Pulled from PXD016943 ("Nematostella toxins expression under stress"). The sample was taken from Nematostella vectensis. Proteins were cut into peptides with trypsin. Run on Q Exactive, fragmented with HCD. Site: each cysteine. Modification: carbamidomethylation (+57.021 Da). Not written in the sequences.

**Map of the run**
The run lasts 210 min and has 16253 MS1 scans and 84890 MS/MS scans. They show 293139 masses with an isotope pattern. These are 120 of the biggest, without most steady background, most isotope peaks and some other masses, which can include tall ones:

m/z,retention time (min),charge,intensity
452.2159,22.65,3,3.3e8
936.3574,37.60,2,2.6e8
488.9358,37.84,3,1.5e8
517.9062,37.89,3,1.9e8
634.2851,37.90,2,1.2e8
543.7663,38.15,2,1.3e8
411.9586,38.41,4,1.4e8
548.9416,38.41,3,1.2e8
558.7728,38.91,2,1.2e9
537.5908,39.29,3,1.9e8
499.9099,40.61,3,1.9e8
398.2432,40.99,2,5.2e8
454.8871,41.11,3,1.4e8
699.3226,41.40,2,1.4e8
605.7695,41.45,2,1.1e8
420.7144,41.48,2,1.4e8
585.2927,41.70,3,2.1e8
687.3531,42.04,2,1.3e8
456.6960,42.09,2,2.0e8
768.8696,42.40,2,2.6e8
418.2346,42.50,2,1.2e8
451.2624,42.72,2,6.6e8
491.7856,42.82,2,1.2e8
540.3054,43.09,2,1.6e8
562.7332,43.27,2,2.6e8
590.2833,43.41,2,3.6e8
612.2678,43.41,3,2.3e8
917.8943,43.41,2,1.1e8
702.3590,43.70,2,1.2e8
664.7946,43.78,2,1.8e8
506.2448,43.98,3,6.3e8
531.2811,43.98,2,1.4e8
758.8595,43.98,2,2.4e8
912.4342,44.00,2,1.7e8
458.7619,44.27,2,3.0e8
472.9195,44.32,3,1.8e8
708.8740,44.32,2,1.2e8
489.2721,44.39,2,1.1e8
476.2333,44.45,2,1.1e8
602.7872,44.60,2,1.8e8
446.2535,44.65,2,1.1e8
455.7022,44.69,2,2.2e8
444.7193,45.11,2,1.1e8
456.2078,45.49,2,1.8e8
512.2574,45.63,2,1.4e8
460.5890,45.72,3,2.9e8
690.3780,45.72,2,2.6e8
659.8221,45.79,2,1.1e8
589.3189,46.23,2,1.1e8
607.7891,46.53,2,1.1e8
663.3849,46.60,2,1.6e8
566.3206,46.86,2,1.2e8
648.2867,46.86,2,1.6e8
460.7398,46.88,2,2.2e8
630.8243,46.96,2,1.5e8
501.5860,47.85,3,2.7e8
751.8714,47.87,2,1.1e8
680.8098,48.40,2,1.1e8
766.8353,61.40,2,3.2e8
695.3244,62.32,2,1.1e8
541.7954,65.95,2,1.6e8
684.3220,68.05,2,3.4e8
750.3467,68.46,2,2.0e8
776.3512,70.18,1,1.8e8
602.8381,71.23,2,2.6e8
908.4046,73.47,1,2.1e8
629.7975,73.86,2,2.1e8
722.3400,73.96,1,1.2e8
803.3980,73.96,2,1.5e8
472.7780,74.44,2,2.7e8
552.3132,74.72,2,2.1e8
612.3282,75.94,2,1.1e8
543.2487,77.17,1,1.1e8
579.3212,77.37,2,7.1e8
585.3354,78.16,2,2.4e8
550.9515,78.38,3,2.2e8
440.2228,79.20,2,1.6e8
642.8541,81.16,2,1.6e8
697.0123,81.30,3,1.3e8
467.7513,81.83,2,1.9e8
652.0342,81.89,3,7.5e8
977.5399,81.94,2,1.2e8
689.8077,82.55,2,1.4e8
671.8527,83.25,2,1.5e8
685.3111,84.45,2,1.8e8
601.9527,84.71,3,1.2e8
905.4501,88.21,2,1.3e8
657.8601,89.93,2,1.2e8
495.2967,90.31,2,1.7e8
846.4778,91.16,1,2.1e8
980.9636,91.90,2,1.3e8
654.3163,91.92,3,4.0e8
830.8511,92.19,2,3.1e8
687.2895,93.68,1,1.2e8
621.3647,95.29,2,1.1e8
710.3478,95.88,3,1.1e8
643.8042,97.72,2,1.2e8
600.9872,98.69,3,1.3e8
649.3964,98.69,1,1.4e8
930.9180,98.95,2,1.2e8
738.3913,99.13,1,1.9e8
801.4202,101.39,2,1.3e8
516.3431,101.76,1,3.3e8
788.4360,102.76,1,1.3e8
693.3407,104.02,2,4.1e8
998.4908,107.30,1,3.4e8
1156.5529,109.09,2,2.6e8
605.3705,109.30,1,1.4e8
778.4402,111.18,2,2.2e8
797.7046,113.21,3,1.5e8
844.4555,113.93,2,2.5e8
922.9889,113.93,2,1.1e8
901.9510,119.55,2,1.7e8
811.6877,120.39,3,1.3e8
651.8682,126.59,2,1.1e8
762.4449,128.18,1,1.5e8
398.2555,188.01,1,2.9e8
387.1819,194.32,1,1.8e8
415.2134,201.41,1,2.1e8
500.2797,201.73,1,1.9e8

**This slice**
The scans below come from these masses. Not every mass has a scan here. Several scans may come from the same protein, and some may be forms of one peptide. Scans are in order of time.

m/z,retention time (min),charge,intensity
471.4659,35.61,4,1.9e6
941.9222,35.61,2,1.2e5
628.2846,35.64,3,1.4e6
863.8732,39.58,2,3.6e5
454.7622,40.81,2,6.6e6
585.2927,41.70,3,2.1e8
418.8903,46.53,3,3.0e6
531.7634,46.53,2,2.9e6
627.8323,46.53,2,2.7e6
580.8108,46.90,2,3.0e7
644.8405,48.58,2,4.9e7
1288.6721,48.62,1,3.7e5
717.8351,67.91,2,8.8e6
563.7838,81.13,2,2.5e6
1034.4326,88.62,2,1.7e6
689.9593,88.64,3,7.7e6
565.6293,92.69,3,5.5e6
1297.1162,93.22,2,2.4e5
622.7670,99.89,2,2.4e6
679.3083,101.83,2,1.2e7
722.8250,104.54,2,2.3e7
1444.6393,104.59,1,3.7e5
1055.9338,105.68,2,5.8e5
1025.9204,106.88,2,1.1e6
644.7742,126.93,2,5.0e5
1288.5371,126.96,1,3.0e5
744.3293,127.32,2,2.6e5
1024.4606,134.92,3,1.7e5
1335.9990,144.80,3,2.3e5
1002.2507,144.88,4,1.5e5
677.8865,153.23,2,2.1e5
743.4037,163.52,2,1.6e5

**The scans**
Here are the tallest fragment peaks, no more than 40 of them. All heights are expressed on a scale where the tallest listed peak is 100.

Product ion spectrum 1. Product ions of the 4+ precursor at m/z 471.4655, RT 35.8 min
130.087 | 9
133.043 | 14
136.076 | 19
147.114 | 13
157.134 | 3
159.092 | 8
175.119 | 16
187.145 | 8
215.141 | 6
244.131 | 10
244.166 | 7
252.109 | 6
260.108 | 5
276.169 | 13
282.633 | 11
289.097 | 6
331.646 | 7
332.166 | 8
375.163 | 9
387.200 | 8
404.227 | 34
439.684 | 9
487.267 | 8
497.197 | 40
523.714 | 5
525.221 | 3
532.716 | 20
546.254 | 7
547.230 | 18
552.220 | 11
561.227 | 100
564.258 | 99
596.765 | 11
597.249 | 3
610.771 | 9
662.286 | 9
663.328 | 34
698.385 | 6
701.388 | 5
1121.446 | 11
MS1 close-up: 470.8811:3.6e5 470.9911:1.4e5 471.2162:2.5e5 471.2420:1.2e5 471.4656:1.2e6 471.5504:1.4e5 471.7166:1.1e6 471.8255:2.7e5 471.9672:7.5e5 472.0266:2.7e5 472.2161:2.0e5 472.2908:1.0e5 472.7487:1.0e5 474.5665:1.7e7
Likeliest peptide: HNCIHSEDAGVVCQTR, 0.99
Protein: a variant or close relative of SRCR domain-containing protein (NEMVEDRAFT_v1g152446, A7TAJ1)
Peak identities:
immonium C(cam) 133.043
y1 175.119
b2 252.109
int. VC 260.108
y2 276.169
y4^2 282.633
int. CQ 289.097
b5^2 331.646
y5^2 332.166
b6^2 375.163
y3-17 387.200
y3 404.227
b7^2 439.684
b8^2 497.197
b9-18^2 523.714
b4 525.221
b9^2 532.716
y4-17 547.230
b10-18^2 552.220
b10^2 561.227
y4 564.258
b5 662.286
y5 663.328
b10 1121.446

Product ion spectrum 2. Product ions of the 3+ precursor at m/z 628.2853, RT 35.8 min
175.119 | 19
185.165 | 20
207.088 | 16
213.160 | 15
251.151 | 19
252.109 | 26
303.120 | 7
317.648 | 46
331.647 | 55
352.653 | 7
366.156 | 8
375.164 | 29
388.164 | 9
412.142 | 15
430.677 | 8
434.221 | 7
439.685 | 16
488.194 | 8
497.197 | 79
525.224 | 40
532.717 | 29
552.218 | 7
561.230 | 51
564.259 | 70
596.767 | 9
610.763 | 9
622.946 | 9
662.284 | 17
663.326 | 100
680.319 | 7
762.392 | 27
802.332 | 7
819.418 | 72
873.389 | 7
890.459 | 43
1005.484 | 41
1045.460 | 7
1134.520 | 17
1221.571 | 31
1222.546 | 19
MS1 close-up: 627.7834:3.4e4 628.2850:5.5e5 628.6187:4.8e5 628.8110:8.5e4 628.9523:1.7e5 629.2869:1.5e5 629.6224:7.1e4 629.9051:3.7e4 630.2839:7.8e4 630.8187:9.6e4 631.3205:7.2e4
The same neutral mass as scan 1, at another charge and at about the same time. The peaks in common include that scan's b6^2, b7^2, b8^2, b9^2, b10^2, y1, y4 and y5.
Likeliest peptide: HNCIHSEDAGVVCQTR, 0.99
Protein: a variant or close relative of SRCR domain-containing protein (NEMVEDRAFT_v1g152446, A7TAJ1)
Peak identities:
y1 175.119
int. IH 251.151
b2 252.109
b5^2 331.647
b6-18^2 366.156
b6^2 375.164
int. NCI 388.164
b3 412.142
b7-18^2 430.677
b7^2 439.685
b8-18^2 488.194
b8^2 497.197
b4 525.224
b9^2 532.717
b10-18^2 552.218
b10^2 561.230
y4 564.259
b11^2 610.763
b5 662.284
y5 663.326
y6 762.392
y7 819.418
y15^2 873.389
y8 890.459
y9 1005.484
y10 1134.520
y11 1221.571

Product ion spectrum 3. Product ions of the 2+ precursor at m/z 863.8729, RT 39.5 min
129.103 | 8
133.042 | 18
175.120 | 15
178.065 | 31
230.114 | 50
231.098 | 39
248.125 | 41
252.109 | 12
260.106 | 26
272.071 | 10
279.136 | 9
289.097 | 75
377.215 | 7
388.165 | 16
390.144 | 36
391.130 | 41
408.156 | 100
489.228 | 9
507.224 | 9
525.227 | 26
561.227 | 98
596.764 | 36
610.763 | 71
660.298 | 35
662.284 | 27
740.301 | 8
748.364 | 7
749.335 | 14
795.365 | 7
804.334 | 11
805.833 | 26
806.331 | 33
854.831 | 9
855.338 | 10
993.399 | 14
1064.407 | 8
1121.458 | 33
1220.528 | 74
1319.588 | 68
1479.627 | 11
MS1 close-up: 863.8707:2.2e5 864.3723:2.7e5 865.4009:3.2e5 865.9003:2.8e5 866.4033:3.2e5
Against scan 1, the neutral mass is about 156.10 Da lighter. Shared peaks include that scan's b2, b4, b5, b10 and b10^2. Shifted by that mass: scan 1's y3 to 248.125 (y2 here), y4 to 408.156 (y3 here), y5 to 507.224 (y4 here).
Likeliest peptide: HNCIHSEDAGVVCQT, 0.99
Protein: a variant or close relative of SRCR domain-containing protein (NEMVEDRAFT_v1g152446, A7TAJ1)
Peak identities:
immonium C(cam) 133.042
y2-18 230.114
y2-17 231.098
y2 248.125
b2 252.109
int. VC 260.106
int. CQ 289.097
int. NCI 388.165
y3-18 390.144
y3-17 391.130
y3 408.156
y4 507.224
b4 525.227
b10^2 561.227
b11^2 610.763
b12^2 660.298
b5 662.284
b13^2 740.301
b14^2 804.334
b8 993.399
b9 1064.407
b10 1121.458
b11 1220.528
b12 1319.588
b13 1479.627

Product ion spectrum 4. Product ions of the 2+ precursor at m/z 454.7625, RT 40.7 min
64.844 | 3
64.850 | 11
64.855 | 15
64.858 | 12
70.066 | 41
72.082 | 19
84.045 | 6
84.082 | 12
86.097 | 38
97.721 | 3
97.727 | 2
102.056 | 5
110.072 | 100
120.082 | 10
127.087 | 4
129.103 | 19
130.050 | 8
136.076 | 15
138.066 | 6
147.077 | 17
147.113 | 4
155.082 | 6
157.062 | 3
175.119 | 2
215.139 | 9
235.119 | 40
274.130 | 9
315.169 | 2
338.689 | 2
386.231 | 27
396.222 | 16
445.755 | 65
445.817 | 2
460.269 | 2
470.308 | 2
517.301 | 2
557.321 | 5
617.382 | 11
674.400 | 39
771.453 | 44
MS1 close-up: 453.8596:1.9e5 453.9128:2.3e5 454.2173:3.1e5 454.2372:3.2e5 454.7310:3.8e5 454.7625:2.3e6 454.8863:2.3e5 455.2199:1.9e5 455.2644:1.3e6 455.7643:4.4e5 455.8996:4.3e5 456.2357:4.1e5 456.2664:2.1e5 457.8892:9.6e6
Likeliest peptide: none found

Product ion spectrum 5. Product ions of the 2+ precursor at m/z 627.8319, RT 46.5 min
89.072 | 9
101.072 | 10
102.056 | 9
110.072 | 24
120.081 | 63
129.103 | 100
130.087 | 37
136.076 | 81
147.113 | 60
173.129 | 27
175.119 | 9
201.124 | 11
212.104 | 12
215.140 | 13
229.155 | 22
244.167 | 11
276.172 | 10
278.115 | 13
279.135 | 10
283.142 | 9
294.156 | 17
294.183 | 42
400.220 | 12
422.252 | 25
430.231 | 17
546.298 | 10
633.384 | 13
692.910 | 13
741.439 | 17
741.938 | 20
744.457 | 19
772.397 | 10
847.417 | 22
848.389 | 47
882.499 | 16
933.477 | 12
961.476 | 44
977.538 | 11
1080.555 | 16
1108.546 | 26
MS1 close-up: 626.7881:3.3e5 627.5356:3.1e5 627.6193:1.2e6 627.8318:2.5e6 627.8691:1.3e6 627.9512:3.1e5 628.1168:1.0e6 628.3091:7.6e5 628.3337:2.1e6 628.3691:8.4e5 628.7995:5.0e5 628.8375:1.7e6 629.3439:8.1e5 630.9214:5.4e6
Likeliest peptide: YNEGRVEIFK, 0.85
Protein: SRCR domain-containing protein (NEMVEDRAFT_v1g152446, A7TAJ1)
Peak identities:
immonium E 102.056
immonium F 120.081
y1-18 129.103
y1-17 130.087
immonium Y 136.076
y1 147.113
y2-18 276.172
b2 278.115
y2 294.183
y9^2 546.298
b7 848.389
a8 933.477
b8 961.476
y8 977.538
a9 1080.555
b9 1108.546

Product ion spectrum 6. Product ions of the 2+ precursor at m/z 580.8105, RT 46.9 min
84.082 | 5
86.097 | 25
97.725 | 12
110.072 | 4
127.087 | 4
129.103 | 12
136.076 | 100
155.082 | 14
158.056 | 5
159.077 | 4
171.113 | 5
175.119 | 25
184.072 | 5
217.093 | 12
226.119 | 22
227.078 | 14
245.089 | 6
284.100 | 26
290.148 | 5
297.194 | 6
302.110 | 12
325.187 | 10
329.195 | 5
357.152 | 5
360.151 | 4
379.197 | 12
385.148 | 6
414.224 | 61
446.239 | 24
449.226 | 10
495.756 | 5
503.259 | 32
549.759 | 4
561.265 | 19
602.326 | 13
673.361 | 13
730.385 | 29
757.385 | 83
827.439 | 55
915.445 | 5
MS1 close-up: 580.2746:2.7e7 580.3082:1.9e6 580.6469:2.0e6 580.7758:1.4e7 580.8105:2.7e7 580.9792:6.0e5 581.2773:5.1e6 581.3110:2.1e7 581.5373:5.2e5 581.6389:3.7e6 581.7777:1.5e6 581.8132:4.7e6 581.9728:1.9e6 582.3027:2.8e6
Likeliest peptide: LGYPGAVSSPGR, 0.99
Protein: SRCR domain-containing protein (NEMVEDRAFT_v1g152446, A7TAJ1)
Peak identities:
immonium L/I 86.097
int. PG-28 127.087
immonium Y 136.076
int. PG 155.082
b2 171.113
y1 175.119
int. PGA 226.119
int. PGAV 325.187
y3 329.195
y9^2 414.224
y10^2 495.756
y5 503.259
y6 602.326
y7 673.361
y8 730.385
y9 827.439

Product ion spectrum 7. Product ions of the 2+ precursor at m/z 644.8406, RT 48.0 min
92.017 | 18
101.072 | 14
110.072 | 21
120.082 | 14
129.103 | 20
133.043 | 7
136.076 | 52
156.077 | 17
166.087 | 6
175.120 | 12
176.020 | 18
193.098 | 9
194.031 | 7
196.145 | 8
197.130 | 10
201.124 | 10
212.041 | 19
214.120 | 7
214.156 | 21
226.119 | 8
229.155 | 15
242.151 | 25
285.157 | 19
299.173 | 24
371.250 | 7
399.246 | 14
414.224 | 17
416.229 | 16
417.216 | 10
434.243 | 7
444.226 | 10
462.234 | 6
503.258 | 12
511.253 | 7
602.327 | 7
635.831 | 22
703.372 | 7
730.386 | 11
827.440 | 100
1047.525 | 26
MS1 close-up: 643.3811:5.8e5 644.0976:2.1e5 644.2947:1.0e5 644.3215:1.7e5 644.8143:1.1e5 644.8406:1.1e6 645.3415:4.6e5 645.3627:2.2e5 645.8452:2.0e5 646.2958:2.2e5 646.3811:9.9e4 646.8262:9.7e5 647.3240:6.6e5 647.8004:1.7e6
Compared with scan 6, the neutral mass is about 128.06 Da heavier. The peaks in common include scan 6's y1, y5, y6, y8, y9 and y9^2. Shifted by that mass: scan 6's b2 to 299.173 (b3 here).
Likeliest peptide: QLGYPGAVSSPGR, 0.99
Protein: SRCR domain-containing protein (NEMVEDRAFT_v1g152446, A7TAJ1)
Peak identities:
a1 101.072
immonium Y 136.076
y1 175.120
a2 214.156
int. PGA 226.119
b2 242.151
b3 299.173
y9^2 414.224
y4 416.229
a4 434.243
b4-18 444.226
b4 462.234
y5 503.258
y6 602.327
parent-18^2 635.831
y8 730.386
y9 827.440
y11 1047.525

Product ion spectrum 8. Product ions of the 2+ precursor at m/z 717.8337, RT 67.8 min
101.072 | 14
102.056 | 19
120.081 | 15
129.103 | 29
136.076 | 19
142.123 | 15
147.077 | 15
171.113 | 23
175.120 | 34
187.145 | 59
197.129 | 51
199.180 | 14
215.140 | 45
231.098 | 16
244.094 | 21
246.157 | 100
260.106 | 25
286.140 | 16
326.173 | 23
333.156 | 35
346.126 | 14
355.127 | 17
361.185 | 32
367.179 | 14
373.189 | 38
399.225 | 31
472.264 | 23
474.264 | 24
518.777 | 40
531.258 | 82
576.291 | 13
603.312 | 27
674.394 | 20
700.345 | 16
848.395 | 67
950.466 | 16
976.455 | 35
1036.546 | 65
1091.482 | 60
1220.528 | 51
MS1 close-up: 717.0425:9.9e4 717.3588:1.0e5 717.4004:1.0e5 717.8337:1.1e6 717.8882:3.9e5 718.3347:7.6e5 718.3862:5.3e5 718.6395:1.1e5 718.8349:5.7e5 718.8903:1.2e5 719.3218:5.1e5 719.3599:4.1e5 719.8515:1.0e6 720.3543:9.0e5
Likeliest peptide: LTEDQMNELDAR, 0.99
Protein: Peptidase M12A domain-containing protein (NEMVEDRAFT_v1g221476, A7T2P0)
Peak identities:
immonium Q 101.072
immonium E 102.056
y1 175.120
a2 187.145
b2-18 197.129
b2 215.140
int. TE 231.098
int. DQ 244.094
y2 246.157
int. QM 260.106
b3-18 326.173
int. TED 346.126
y3 361.185
y4 474.264
y5 603.312
y7 848.395
y8 976.455
y9 1091.482
y10 1220.528

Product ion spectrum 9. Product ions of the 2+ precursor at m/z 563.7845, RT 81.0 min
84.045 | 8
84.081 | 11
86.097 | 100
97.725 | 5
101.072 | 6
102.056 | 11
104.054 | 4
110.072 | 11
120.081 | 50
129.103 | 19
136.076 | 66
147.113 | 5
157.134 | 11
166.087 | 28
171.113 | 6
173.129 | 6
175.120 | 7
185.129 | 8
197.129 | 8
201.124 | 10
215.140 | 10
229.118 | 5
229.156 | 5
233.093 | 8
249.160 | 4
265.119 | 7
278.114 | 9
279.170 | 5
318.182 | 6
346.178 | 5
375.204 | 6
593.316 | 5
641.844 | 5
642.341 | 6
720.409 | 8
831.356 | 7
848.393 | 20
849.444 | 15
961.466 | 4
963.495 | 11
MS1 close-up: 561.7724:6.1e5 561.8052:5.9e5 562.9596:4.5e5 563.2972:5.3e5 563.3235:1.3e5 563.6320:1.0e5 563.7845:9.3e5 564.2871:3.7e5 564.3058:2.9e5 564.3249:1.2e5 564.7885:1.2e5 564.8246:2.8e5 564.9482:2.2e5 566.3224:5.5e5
Compared with scan 5, this peptide measures about 128.09 Da lighter. The peaks in common include scan 5's b2, b7 and b8. Shifted by that mass: scan 5's y2 to 166.087 (y1 here), y8 to 849.444 (y7 here).
Likeliest peptide: YNEGRVEIF, 0.98
Protein: SRCR domain-containing protein (NEMVEDRAFT_v1g152446, A7TAJ1)
Peak identities:
immonium E-18 84.045
immonium L/I 86.097
immonium E 102.056
immonium F 120.081
immonium Y 136.076
y1 166.087
int. VE-28 201.124
int. VE 229.118
b2 278.114
y2 279.170
y6 720.409
b7-17 831.356
b7 848.393
y7 849.444
b8 961.466
y8 963.495

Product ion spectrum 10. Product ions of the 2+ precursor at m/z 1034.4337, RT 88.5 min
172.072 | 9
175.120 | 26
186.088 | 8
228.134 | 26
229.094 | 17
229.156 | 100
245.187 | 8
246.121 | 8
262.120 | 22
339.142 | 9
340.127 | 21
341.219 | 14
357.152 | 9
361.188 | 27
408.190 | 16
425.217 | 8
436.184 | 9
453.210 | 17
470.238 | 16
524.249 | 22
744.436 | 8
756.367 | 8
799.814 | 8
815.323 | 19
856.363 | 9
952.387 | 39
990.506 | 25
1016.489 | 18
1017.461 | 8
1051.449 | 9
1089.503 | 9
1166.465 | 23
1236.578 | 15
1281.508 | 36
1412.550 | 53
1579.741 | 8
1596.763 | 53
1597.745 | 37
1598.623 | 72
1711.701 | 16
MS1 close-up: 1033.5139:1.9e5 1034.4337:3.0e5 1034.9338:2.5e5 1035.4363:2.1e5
Likeliest peptide: GNGQIWMDDVHCMGYER, 0.99
Protein: SRCR domain-containing protein (NEMVEDRAFT_v1g152446, A7TAJ1)
Peak identities:
b2 172.072
y1 175.120
int. GQ 186.088
b3 229.094
b4-18 339.142
b4-17 340.127
b4 357.152
b5-17 453.210
b5 470.238
y4 524.249
y12^2 799.814
y6 815.323
y13^2 856.363
y7 952.387
y8 1051.449
y9 1166.465
y10 1281.508
y11 1412.550
y12 1598.623
y13 1711.701

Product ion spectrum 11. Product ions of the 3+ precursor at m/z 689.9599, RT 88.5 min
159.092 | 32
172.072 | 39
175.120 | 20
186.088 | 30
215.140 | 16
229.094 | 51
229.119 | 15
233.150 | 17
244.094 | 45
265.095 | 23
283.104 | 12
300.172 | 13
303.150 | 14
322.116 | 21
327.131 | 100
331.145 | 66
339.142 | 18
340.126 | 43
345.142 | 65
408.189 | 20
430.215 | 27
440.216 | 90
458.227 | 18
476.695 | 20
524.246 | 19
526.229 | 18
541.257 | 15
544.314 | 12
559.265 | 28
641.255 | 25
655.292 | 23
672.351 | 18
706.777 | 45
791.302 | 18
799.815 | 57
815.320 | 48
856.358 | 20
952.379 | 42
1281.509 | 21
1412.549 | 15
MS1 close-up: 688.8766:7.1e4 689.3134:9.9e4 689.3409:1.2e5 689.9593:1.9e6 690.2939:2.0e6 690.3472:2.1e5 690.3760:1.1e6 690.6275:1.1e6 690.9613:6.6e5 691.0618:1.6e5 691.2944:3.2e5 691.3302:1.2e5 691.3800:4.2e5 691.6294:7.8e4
The same neutral mass as scan 10, at another charge and at about the same time. Recurring here: that scan's y1, y4, y6, y7, y10, y11, y12^2 and y13^2.
Likeliest peptide: GNGQIWMDDVHCMGYER, 0.99
Protein: SRCR domain-containing protein (NEMVEDRAFT_v1g152446, A7TAJ1)
Peak identities:
immonium W 159.092
b2 172.072
y1 175.120
int. GQ 186.088
b3 229.094
int. IW 300.172
b4-18 339.142
b4-17 340.126
y7^2 476.695
y4 524.246
y8^2 526.229
y10^2 641.255
y5 655.292
y11^2 706.777
y12-17^2 791.302
y12^2 799.815
y6 815.320
y13^2 856.358
y7 952.379
y10 1281.509
y11 1412.549

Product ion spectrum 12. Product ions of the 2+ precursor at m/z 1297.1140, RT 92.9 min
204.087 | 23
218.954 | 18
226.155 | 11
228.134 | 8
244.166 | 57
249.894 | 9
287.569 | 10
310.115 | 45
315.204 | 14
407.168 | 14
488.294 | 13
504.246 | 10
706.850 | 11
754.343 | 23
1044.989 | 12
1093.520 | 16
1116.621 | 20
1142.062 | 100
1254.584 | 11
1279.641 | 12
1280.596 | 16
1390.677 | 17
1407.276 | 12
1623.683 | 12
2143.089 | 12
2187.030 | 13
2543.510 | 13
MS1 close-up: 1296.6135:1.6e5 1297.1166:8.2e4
Likeliest peptide: DGHPPPPDTTNTMDFPSIGNSVAPK selected as M+1, 0.90
Protein: K Homology domain-containing protein (NEMVEDRAFT_v1g211503, A7SFJ6)
Peak identities:
y2-18 226.155
y2 244.166
b3 310.115
y3 315.204
b4 407.168
int. PPPPD 504.246
y20^2 1044.989
y21^2 1093.520
y11 1116.621
y22^2 1142.062
b15 1623.683

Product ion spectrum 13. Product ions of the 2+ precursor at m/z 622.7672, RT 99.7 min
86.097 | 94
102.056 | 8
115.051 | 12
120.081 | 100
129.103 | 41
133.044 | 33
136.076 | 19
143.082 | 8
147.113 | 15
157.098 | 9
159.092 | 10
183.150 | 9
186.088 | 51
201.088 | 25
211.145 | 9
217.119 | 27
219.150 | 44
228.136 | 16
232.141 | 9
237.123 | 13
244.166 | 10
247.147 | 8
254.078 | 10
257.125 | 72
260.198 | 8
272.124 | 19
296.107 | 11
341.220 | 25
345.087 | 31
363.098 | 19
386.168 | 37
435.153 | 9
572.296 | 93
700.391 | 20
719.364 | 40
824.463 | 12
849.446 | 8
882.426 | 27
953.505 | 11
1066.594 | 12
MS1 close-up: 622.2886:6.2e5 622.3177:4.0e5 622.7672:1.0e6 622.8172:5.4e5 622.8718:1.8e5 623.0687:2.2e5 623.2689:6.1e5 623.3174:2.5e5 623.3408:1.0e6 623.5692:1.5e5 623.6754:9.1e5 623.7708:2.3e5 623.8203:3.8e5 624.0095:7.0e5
Likeliest peptide: DSCYFPGWGR, 0.85
Protein: SRCR domain-containing protein (NEMVEDRAFT_v1g152446, A7TAJ1)
Peak identities:
immonium F 120.081
immonium C(cam) 133.044
immonium Y 136.076
immonium W 159.092
y2 232.141
b3-18 345.087
b3 363.098
y5 572.296
y6 719.364
y7 882.426

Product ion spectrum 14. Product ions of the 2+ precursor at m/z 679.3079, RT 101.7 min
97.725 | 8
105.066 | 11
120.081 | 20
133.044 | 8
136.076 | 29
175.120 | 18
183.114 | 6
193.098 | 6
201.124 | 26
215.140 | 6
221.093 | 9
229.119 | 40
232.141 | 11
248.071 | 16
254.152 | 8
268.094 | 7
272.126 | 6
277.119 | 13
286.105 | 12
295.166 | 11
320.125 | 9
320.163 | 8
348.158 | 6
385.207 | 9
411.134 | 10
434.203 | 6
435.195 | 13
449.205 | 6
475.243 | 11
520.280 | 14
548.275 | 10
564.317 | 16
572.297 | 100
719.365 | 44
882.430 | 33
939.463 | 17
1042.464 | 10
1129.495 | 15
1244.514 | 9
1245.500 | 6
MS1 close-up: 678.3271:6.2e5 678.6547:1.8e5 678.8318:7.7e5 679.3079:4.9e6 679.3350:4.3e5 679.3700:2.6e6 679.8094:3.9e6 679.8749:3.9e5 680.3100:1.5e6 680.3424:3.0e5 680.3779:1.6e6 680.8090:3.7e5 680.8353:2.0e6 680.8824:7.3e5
Relative to scan 13, this peptide measures about 113.08 Da heavier. Recurring here: that scan's y2, y5, y6 and y7.
Likeliest peptide: LDSCYFPGWGR, 0.99
Protein: SRCR domain-containing protein (NEMVEDRAFT_v1g152446, A7TAJ1)
Peak identities:
immonium F 120.081
immonium C(cam) 133.044
immonium Y 136.076
y1 175.120
a2 201.124
b2 229.119
y2 232.141
int. SC 248.071
int. SCY 411.134
y4 475.243
y5 572.297
y6 719.365
y7 882.430
y8 1042.464
y9 1129.495
y10 1244.514

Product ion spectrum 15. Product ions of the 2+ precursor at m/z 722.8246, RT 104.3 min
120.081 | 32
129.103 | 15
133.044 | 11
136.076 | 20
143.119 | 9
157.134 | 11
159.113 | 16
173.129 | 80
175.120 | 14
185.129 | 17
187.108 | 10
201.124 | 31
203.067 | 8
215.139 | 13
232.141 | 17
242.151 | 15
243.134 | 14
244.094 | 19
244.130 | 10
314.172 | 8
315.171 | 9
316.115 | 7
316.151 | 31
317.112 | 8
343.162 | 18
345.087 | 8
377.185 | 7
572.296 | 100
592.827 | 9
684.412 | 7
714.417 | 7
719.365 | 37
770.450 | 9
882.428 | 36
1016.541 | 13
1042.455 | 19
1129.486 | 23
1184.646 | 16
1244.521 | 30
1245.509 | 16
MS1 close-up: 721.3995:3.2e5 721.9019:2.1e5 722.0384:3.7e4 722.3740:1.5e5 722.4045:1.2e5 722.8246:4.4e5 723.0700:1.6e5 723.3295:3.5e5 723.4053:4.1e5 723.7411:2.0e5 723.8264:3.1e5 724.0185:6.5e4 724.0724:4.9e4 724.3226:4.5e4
Relative to scan 14, the neutral mass is about 87.03 Da heavier. The peaks in common include scan 14's y1, y2, y5, y6, y7, y8, y9 and y10. Shifted by that mass: that scan's b2 to 316.151 (b3 here).
Likeliest peptide: SLDSCYFPGWGR, 0.99
Protein: SRCR domain-containing protein (NEMVEDRAFT_v1g152446, A7TAJ1)
Peak identities:
immonium F 120.081
immonium C(cam) 133.044
immonium Y 136.076
a2 173.129
y1 175.120
b2 201.124
int. DS 203.067
y2 232.141
b3 316.151
y5 572.296
y6 719.365
y7 882.428
y8 1042.455
y9 1129.486
y10 1244.521

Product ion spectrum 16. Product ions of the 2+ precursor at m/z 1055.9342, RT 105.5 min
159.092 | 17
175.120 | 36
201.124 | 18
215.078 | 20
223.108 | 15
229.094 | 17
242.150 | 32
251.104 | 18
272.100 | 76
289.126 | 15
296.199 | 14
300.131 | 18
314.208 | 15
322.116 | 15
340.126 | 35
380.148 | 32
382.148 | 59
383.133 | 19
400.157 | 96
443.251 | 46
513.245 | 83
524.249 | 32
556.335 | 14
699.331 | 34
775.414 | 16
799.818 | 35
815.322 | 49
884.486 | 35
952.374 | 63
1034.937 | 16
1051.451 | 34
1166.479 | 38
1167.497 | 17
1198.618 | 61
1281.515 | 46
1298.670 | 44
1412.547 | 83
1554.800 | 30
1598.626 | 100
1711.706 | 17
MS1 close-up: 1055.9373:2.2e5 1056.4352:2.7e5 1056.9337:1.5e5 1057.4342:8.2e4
Against scan 11, this peptide measures about 43.00 Da heavier. Recurring here: scan 11's y1, y4, y6, y7, y10, y11 and y12^2.
Likeliest peptide: [+43.0058]-GNGQIWMDDVHCMGYER, 0.85
Protein: SRCR domain-containing protein (NEMVEDRAFT_v1g152446, A7TAJ1)
Peak identities:
immonium W 159.092
y1 175.120
b2 215.078
int. QI 242.150
b3 272.100
int. NGQ 300.131
b4-18 382.148
b4-17 383.133
b4 400.157
b5 513.245
y4 524.249
b6 699.331
y12^2 799.818
y6 815.322
y7 952.374
y8 1051.451
y9 1166.479
y10 1281.515
y11 1412.547
y12 1598.626
y13 1711.706

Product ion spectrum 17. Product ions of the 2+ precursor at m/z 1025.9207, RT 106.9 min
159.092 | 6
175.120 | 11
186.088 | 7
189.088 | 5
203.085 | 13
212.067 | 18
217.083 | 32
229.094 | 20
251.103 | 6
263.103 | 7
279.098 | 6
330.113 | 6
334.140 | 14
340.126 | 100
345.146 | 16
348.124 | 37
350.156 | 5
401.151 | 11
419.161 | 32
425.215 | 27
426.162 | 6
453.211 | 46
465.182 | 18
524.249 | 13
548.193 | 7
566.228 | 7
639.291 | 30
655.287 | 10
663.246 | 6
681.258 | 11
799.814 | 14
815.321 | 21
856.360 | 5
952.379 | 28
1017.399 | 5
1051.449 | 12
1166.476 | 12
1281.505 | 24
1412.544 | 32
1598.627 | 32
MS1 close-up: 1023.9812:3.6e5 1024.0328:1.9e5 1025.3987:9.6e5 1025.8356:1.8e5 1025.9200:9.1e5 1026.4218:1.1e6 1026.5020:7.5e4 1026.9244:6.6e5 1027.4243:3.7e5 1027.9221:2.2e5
Likeliest peptide: GN[-17.0265]GQIWMDDVHCMGYER, 0.35 or GNGQ[-17.0265]IWMDDVHCMGYER, 0.35
Protein: SRCR domain-containing protein (NEMVEDRAFT_v1g152446, A7TAJ1), if the peptide is right
Peak identities, taking the likeliest candidate:
immonium W 159.092
y1 175.120
int. GQ 186.088
b3 212.067
b4 340.126
a5 425.215
b5 453.211
y4 524.249
b6 639.291
y5 655.287
y12^2 799.814
y6 815.321
y13^2 856.360
y7 952.379
parent-17^2 1017.399
y8 1051.449
y9 1166.476
y10 1281.505
y11 1412.544
y12 1598.627

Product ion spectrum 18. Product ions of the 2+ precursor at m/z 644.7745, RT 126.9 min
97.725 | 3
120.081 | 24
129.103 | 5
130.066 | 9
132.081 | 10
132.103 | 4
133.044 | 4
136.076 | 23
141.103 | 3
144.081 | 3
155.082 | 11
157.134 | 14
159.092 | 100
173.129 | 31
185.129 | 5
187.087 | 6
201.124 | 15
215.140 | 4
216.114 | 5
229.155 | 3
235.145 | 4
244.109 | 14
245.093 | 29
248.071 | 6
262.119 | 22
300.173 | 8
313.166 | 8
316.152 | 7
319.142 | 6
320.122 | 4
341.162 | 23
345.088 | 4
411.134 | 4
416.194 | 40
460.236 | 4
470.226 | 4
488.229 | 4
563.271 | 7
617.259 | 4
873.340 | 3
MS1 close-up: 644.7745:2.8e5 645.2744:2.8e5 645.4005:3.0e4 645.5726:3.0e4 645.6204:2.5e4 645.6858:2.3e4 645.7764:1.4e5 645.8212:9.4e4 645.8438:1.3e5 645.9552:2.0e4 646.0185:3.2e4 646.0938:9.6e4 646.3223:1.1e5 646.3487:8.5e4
Compared with scan 15, the neutral mass is about 156.10 Da lighter. The peaks in common include that scan's b2 and b3. Moved by the same mass: scan 15's y5 to 416.194 (y4 here).
Likeliest peptide: SLDSCYFPGWG, 0.99
Protein: SRCR domain-containing protein (NEMVEDRAFT_v1g152446, A7TAJ1)
Peak identities:
immonium F 120.081
immonium C(cam) 133.044
immonium Y 136.076
int. PG 155.082
immonium W 159.092
a2 173.129
b2 201.124
y2-18 244.109
int. SC 248.071
y2 262.119
b3 316.152
y3 319.142
int. PGW 341.162
int. SCY 411.134
y4 416.194
int. FPGW 488.229
b7 873.340

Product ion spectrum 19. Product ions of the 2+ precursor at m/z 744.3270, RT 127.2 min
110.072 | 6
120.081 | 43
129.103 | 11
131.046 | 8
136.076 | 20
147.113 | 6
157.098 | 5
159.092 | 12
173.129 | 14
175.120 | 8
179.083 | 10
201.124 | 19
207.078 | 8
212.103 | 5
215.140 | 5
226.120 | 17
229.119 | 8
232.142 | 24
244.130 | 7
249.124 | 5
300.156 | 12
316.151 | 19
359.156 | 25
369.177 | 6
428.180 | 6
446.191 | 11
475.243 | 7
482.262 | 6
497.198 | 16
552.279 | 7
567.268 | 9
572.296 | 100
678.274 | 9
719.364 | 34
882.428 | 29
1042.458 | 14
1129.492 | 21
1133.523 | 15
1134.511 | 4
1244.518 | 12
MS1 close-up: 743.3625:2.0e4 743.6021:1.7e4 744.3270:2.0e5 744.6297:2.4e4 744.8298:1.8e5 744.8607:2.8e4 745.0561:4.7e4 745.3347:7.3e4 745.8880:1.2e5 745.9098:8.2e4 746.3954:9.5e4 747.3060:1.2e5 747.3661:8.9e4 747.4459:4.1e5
Relative to scan 15, the neutral mass is about 43.00 Da heavier. Shared peaks include scan 15's y1, y2, y5, y6, y7, y8, y9 and y10. Moved by the same mass: that scan's b2 to 244.130, b3 to 359.156.
Likeliest peptide: [+43.0058]-SLDSCYFPGWGR, 0.90
Protein: SRCR domain-containing protein (NEMVEDRAFT_v1g152446, A7TAJ1)
Peak identities:
immonium F 120.081
b1 131.046
immonium Y 136.076
immonium W 159.092
y1 175.120
int. LD-28 201.124
b2-18 226.120
int. LD 229.119
y2 232.142
b2 244.130
int. LDS 316.151
b3 359.156
b4-18 428.180
b4 446.191
y4 475.243
y5 572.296
y6 719.364
y7 882.428
y8 1042.458
y9 1129.492
y10 1244.518

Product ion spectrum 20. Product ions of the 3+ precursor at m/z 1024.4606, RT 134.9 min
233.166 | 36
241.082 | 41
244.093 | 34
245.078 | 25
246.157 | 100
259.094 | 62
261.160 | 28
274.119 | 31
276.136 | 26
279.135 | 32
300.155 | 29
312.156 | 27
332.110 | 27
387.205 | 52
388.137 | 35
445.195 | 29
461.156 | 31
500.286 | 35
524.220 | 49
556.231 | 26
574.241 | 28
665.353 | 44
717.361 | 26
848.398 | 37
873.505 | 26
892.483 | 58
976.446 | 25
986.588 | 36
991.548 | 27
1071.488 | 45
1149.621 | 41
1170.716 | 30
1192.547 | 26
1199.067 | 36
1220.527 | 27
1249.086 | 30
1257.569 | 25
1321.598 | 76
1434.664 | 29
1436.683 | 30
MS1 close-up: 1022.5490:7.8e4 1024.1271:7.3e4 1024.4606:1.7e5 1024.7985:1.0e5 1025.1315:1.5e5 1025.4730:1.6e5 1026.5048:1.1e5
Likeliest peptide: GIEEEEELFEGDMKLTEDQMNELDAR selected as M+1, 0.90
Protein: Peptidase M12A domain-containing protein (NEMVEDRAFT_v1g221476, A7T2P0)
Peak identities:
y2 246.157
b3 300.155
int. EEE 388.137
y6 717.361
y7 848.398
y8 976.446
y18^2 1071.488
y20^2 1192.547
y10 1220.527
y22^2 1321.598
y12 1434.664

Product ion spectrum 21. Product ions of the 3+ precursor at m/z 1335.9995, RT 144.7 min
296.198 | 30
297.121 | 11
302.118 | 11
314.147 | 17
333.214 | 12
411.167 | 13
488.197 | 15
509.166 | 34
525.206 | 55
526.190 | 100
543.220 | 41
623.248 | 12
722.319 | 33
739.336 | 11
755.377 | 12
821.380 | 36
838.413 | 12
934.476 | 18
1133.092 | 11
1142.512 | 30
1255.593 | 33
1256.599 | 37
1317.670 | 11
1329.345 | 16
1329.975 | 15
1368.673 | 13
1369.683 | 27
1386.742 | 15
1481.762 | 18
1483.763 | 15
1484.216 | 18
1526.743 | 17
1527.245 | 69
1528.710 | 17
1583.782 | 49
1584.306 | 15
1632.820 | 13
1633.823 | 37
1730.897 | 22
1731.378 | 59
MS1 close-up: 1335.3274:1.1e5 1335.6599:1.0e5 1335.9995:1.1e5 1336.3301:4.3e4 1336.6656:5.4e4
Likeliest peptide: QNANDPVVISGQEQDVEEAKEQLLLLEEEYMQSVK selected as M+3, 0.60 or QNANDPVVISGQEQDVEEAKEQ[+0.9840]LLLLEEEYMQSVK selected as M+2, 0.10 or QNANDPVVISGQEQ[+0.9840]DVEEAKEQLLLLEEEYMQSVK selected as M+2, 0.10 or QNANDPVVISGQ[+0.9840]EQDVEEAKEQLLLLEEEYMQSVK selected as M+2, 0.10
Protein: K Homology domain-containing protein (NEMVEDRAFT_v1g211503, A7SFJ6)
Peak identities, taking the likeliest candidate:
int. PVV 296.198
b3-17 297.121
b3 314.147
y3 333.214
b4-17 411.167
b5-18 525.206
b5-17 526.190
b5 543.220
b6-17 623.248
b7-17 722.319
b7 739.336
y6 755.377
b8-17 821.380
b8 838.413
b9-17 934.476
y9 1142.512
y10 1255.593
y10 iso1 1256.599
y22-17^2 1317.670
y11 1368.673
y11 iso1 1369.683
y12 1481.762
y26^2 1526.743
y26^2 iso1 1527.245
y28^2 1632.820
y30^2 1730.897

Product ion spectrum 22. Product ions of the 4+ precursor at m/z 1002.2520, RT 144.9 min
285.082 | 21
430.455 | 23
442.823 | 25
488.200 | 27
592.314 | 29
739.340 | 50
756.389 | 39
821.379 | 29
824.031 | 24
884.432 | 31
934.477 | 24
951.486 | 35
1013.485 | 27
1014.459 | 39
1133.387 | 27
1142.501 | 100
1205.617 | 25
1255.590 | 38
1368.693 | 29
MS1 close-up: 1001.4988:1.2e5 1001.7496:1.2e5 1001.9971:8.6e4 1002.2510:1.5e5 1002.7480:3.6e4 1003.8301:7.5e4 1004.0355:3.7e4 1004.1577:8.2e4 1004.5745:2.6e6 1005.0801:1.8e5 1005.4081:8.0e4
Likeliest peptide: QNANDPVVISGQEQDVEEAKEQLLLLEEEYMQSVK selected as M+3, 0.55
Protein: K Homology domain-containing protein (NEMVEDRAFT_v1g211503, A7SFJ6), if the peptide is right
Peak identities:
y5 592.314
b7 739.340
b8-17 821.379
y7 884.432
b9-17 934.477
b9 951.486
y9 1142.501
y10 1255.590
y11 1368.693

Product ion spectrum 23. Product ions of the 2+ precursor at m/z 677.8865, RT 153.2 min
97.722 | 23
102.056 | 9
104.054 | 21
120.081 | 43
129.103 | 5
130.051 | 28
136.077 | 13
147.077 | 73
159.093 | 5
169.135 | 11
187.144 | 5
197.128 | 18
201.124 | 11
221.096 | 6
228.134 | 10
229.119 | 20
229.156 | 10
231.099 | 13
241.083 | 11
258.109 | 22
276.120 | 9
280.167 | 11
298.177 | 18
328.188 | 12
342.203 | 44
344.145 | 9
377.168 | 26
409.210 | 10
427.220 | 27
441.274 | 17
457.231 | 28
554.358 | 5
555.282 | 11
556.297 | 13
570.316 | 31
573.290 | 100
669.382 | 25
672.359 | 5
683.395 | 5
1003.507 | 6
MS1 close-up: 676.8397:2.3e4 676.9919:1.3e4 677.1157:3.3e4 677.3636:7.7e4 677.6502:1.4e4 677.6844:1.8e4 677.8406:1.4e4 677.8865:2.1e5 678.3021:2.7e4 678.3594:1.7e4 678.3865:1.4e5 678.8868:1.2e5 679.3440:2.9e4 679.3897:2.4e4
Likeliest peptide: IDLLDLVPVTEQ, 0.90
Protein: K Homology domain-containing protein (NEMVEDRAFT_v1g211503, A7SFJ6)
Peak identities:
immonium E 102.056
y1-17 130.051
y1 147.077
int. VP-28 169.135
int. VP 197.128
a2 201.124
b2 229.119
int. TE 231.099
y2-18 258.109
y2 276.120
int. PVT-18 280.167
int. PVT 298.177
int. DLV 328.188
b3 342.203
y3 377.168
int. PVTE 427.220
int. LDLV 441.274
int. DLLD 457.231
y5-18 555.282
b5 570.316
y5 573.290
y6 672.359
b6 683.395

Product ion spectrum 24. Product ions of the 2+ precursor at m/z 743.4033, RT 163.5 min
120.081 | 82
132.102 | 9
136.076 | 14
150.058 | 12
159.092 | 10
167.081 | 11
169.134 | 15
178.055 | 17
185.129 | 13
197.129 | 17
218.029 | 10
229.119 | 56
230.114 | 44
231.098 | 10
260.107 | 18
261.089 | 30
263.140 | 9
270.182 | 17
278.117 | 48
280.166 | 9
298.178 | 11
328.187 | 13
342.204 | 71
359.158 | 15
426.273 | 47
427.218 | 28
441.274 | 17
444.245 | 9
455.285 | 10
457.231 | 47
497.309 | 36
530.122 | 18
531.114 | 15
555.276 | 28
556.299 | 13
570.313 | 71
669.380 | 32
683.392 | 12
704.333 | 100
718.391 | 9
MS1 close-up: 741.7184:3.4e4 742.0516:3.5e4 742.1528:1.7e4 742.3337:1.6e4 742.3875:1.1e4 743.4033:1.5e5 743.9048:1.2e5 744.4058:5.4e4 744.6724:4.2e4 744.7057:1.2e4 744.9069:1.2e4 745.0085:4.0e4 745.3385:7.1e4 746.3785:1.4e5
Against scan 23, this peptide measures about 131.03 Da heavier. The peaks in common include that scan's b2, b3, b5 and b6. Shifted by that mass: that scan's y1 to 278.117 (y2 here), y5 to 704.333 (y6 here).
Likeliest peptide: IDLLDLVPVTEQM, 0.99
Protein: K Homology domain-containing protein (NEMVEDRAFT_v1g211503, A7SFJ6)
Peak identities:
y1 150.058
b2 229.119
y2-18 260.107
y2-17 261.089
y2 278.117
int. PVT-18 280.166
int. PVT 298.178
int. DLV 328.187
b3 342.204
int. TEQ 359.158
int. PVTE 427.218
int. LDLV 441.274
b4 455.285
int. DLLD 457.231
int. PVTEQ 555.276
b5 570.313
b6 683.392
y6 704.333

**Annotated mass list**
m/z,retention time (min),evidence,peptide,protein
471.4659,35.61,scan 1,HNCIHSEDAGVVCQTR,a variant or close relative of SRCR domain-containing protein (A7TAJ1)
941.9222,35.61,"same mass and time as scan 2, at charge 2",HNCIHSEDAGVVCQTR,a variant or close relative of SRCR domain-containing protein (A7TAJ1)
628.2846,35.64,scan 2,HNCIHSEDAGVVCQTR,a variant or close relative of SRCR domain-containing protein (A7TAJ1)
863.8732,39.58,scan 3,HNCIHSEDAGVVCQT,a variant or close relative of SRCR domain-containing protein (A7TAJ1)
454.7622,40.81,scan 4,unlabelled,-
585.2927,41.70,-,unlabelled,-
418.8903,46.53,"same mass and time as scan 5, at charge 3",YNEGRVEIFK,SRCR domain-containing protein (A7TAJ1)
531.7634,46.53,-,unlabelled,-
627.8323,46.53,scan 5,YNEGRVEIFK,SRCR domain-containing protein (A7TAJ1)
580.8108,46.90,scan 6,LGYPGAVSSPGR,SRCR domain-containing protein (A7TAJ1)
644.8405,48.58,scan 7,QLGYPGAVSSPGR,SRCR domain-containing protein (A7TAJ1)
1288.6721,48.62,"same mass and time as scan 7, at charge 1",QLGYPGAVSSPGR,SRCR domain-containing protein (A7TAJ1)
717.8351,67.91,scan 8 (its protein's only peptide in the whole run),LTEDQMNELDAR,Peptidase M12A domain-containing protein (A7T2P0) (rests on one peptide)
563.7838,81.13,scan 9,YNEGRVEIF,SRCR domain-containing protein (A7TAJ1)
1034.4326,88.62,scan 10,GNGQIWMDDVHCMGYER,SRCR domain-containing protein (A7TAJ1)
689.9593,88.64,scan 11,GNGQIWMDDVHCMGYER,SRCR domain-containing protein (A7TAJ1)
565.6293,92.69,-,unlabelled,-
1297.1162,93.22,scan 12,DGHPPPPDTTNTMDFPSIGNSVAPK selected as M+1,K Homology domain-containing protein (A7SFJ6)
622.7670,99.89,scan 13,DSCYFPGWGR,SRCR domain-containing protein (A7TAJ1)
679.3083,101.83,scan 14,LDSCYFPGWGR,SRCR domain-containing protein (A7TAJ1)
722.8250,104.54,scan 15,SLDSCYFPGWGR,SRCR domain-containing protein (A7TAJ1)
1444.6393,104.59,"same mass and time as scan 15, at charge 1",SLDSCYFPGWGR,SRCR domain-containing protein (A7TAJ1)
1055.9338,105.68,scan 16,[+43.0058]-GNGQIWMDDVHCMGYER,SRCR domain-containing protein (A7TAJ1)
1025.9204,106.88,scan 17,GN[-17.0265]GQIWMDDVHCMGYER (only a guess),"SRCR domain-containing protein (A7TAJ1), if the peptide is right"
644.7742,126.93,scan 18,SLDSCYFPGWG,SRCR domain-containing protein (A7TAJ1)
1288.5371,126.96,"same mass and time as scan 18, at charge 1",SLDSCYFPGWG,SRCR domain-containing protein (A7TAJ1)
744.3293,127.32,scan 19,[+43.0058]-SLDSCYFPGWGR,SRCR domain-containing protein (A7TAJ1)
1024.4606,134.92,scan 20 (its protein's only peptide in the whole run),GIEEEEELFEGDMKLTEDQMNELDAR selected as M+1,Peptidase M12A domain-containing protein (A7T2P0) (rests on one peptide)
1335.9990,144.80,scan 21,QNANDPVVISGQEQDVEEAKEQLLLLEEEYMQSVK selected as M+3 (uncertain),K Homology domain-containing protein (A7SFJ6)
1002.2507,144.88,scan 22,QNANDPVVISGQEQDVEEAKEQLLLLEEEYMQSVK selected as M+3 (uncertain),"K Homology domain-containing protein (A7SFJ6), if the peptide is right"
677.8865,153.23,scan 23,IDLLDLVPVTEQ,K Homology domain-containing protein (A7SFJ6)
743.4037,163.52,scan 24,IDLLDLVPVTEQM,K Homology domain-containing protein (A7SFJ6)

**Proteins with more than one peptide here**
- Scans 1, 2, 3, 5, 6, 7, 9, 10, 11, 13, 14, 15, 16, 18 and 19: 11 peptides of SRCR domain-containing protein (NEMVEDRAFT_v1g152446, A7TAJ1) or of its close relatives. Scan 17 may belong here too.
- Scans 8 and 20: 2 peptides of Peptidase M12A domain-containing protein (NEMVEDRAFT_v1g221476, A7T2P0). These scans cover residues 23-48 of its 112 residues.
- Scans 12, 21, 23 and 24: 4 peptides of K Homology domain-containing protein (NEMVEDRAFT_v1g211503, A7SFJ6). These scans cover residues 855-867, 1056-1090 and 1143-1167 of its 1175 residues. Scan 22 may belong here too.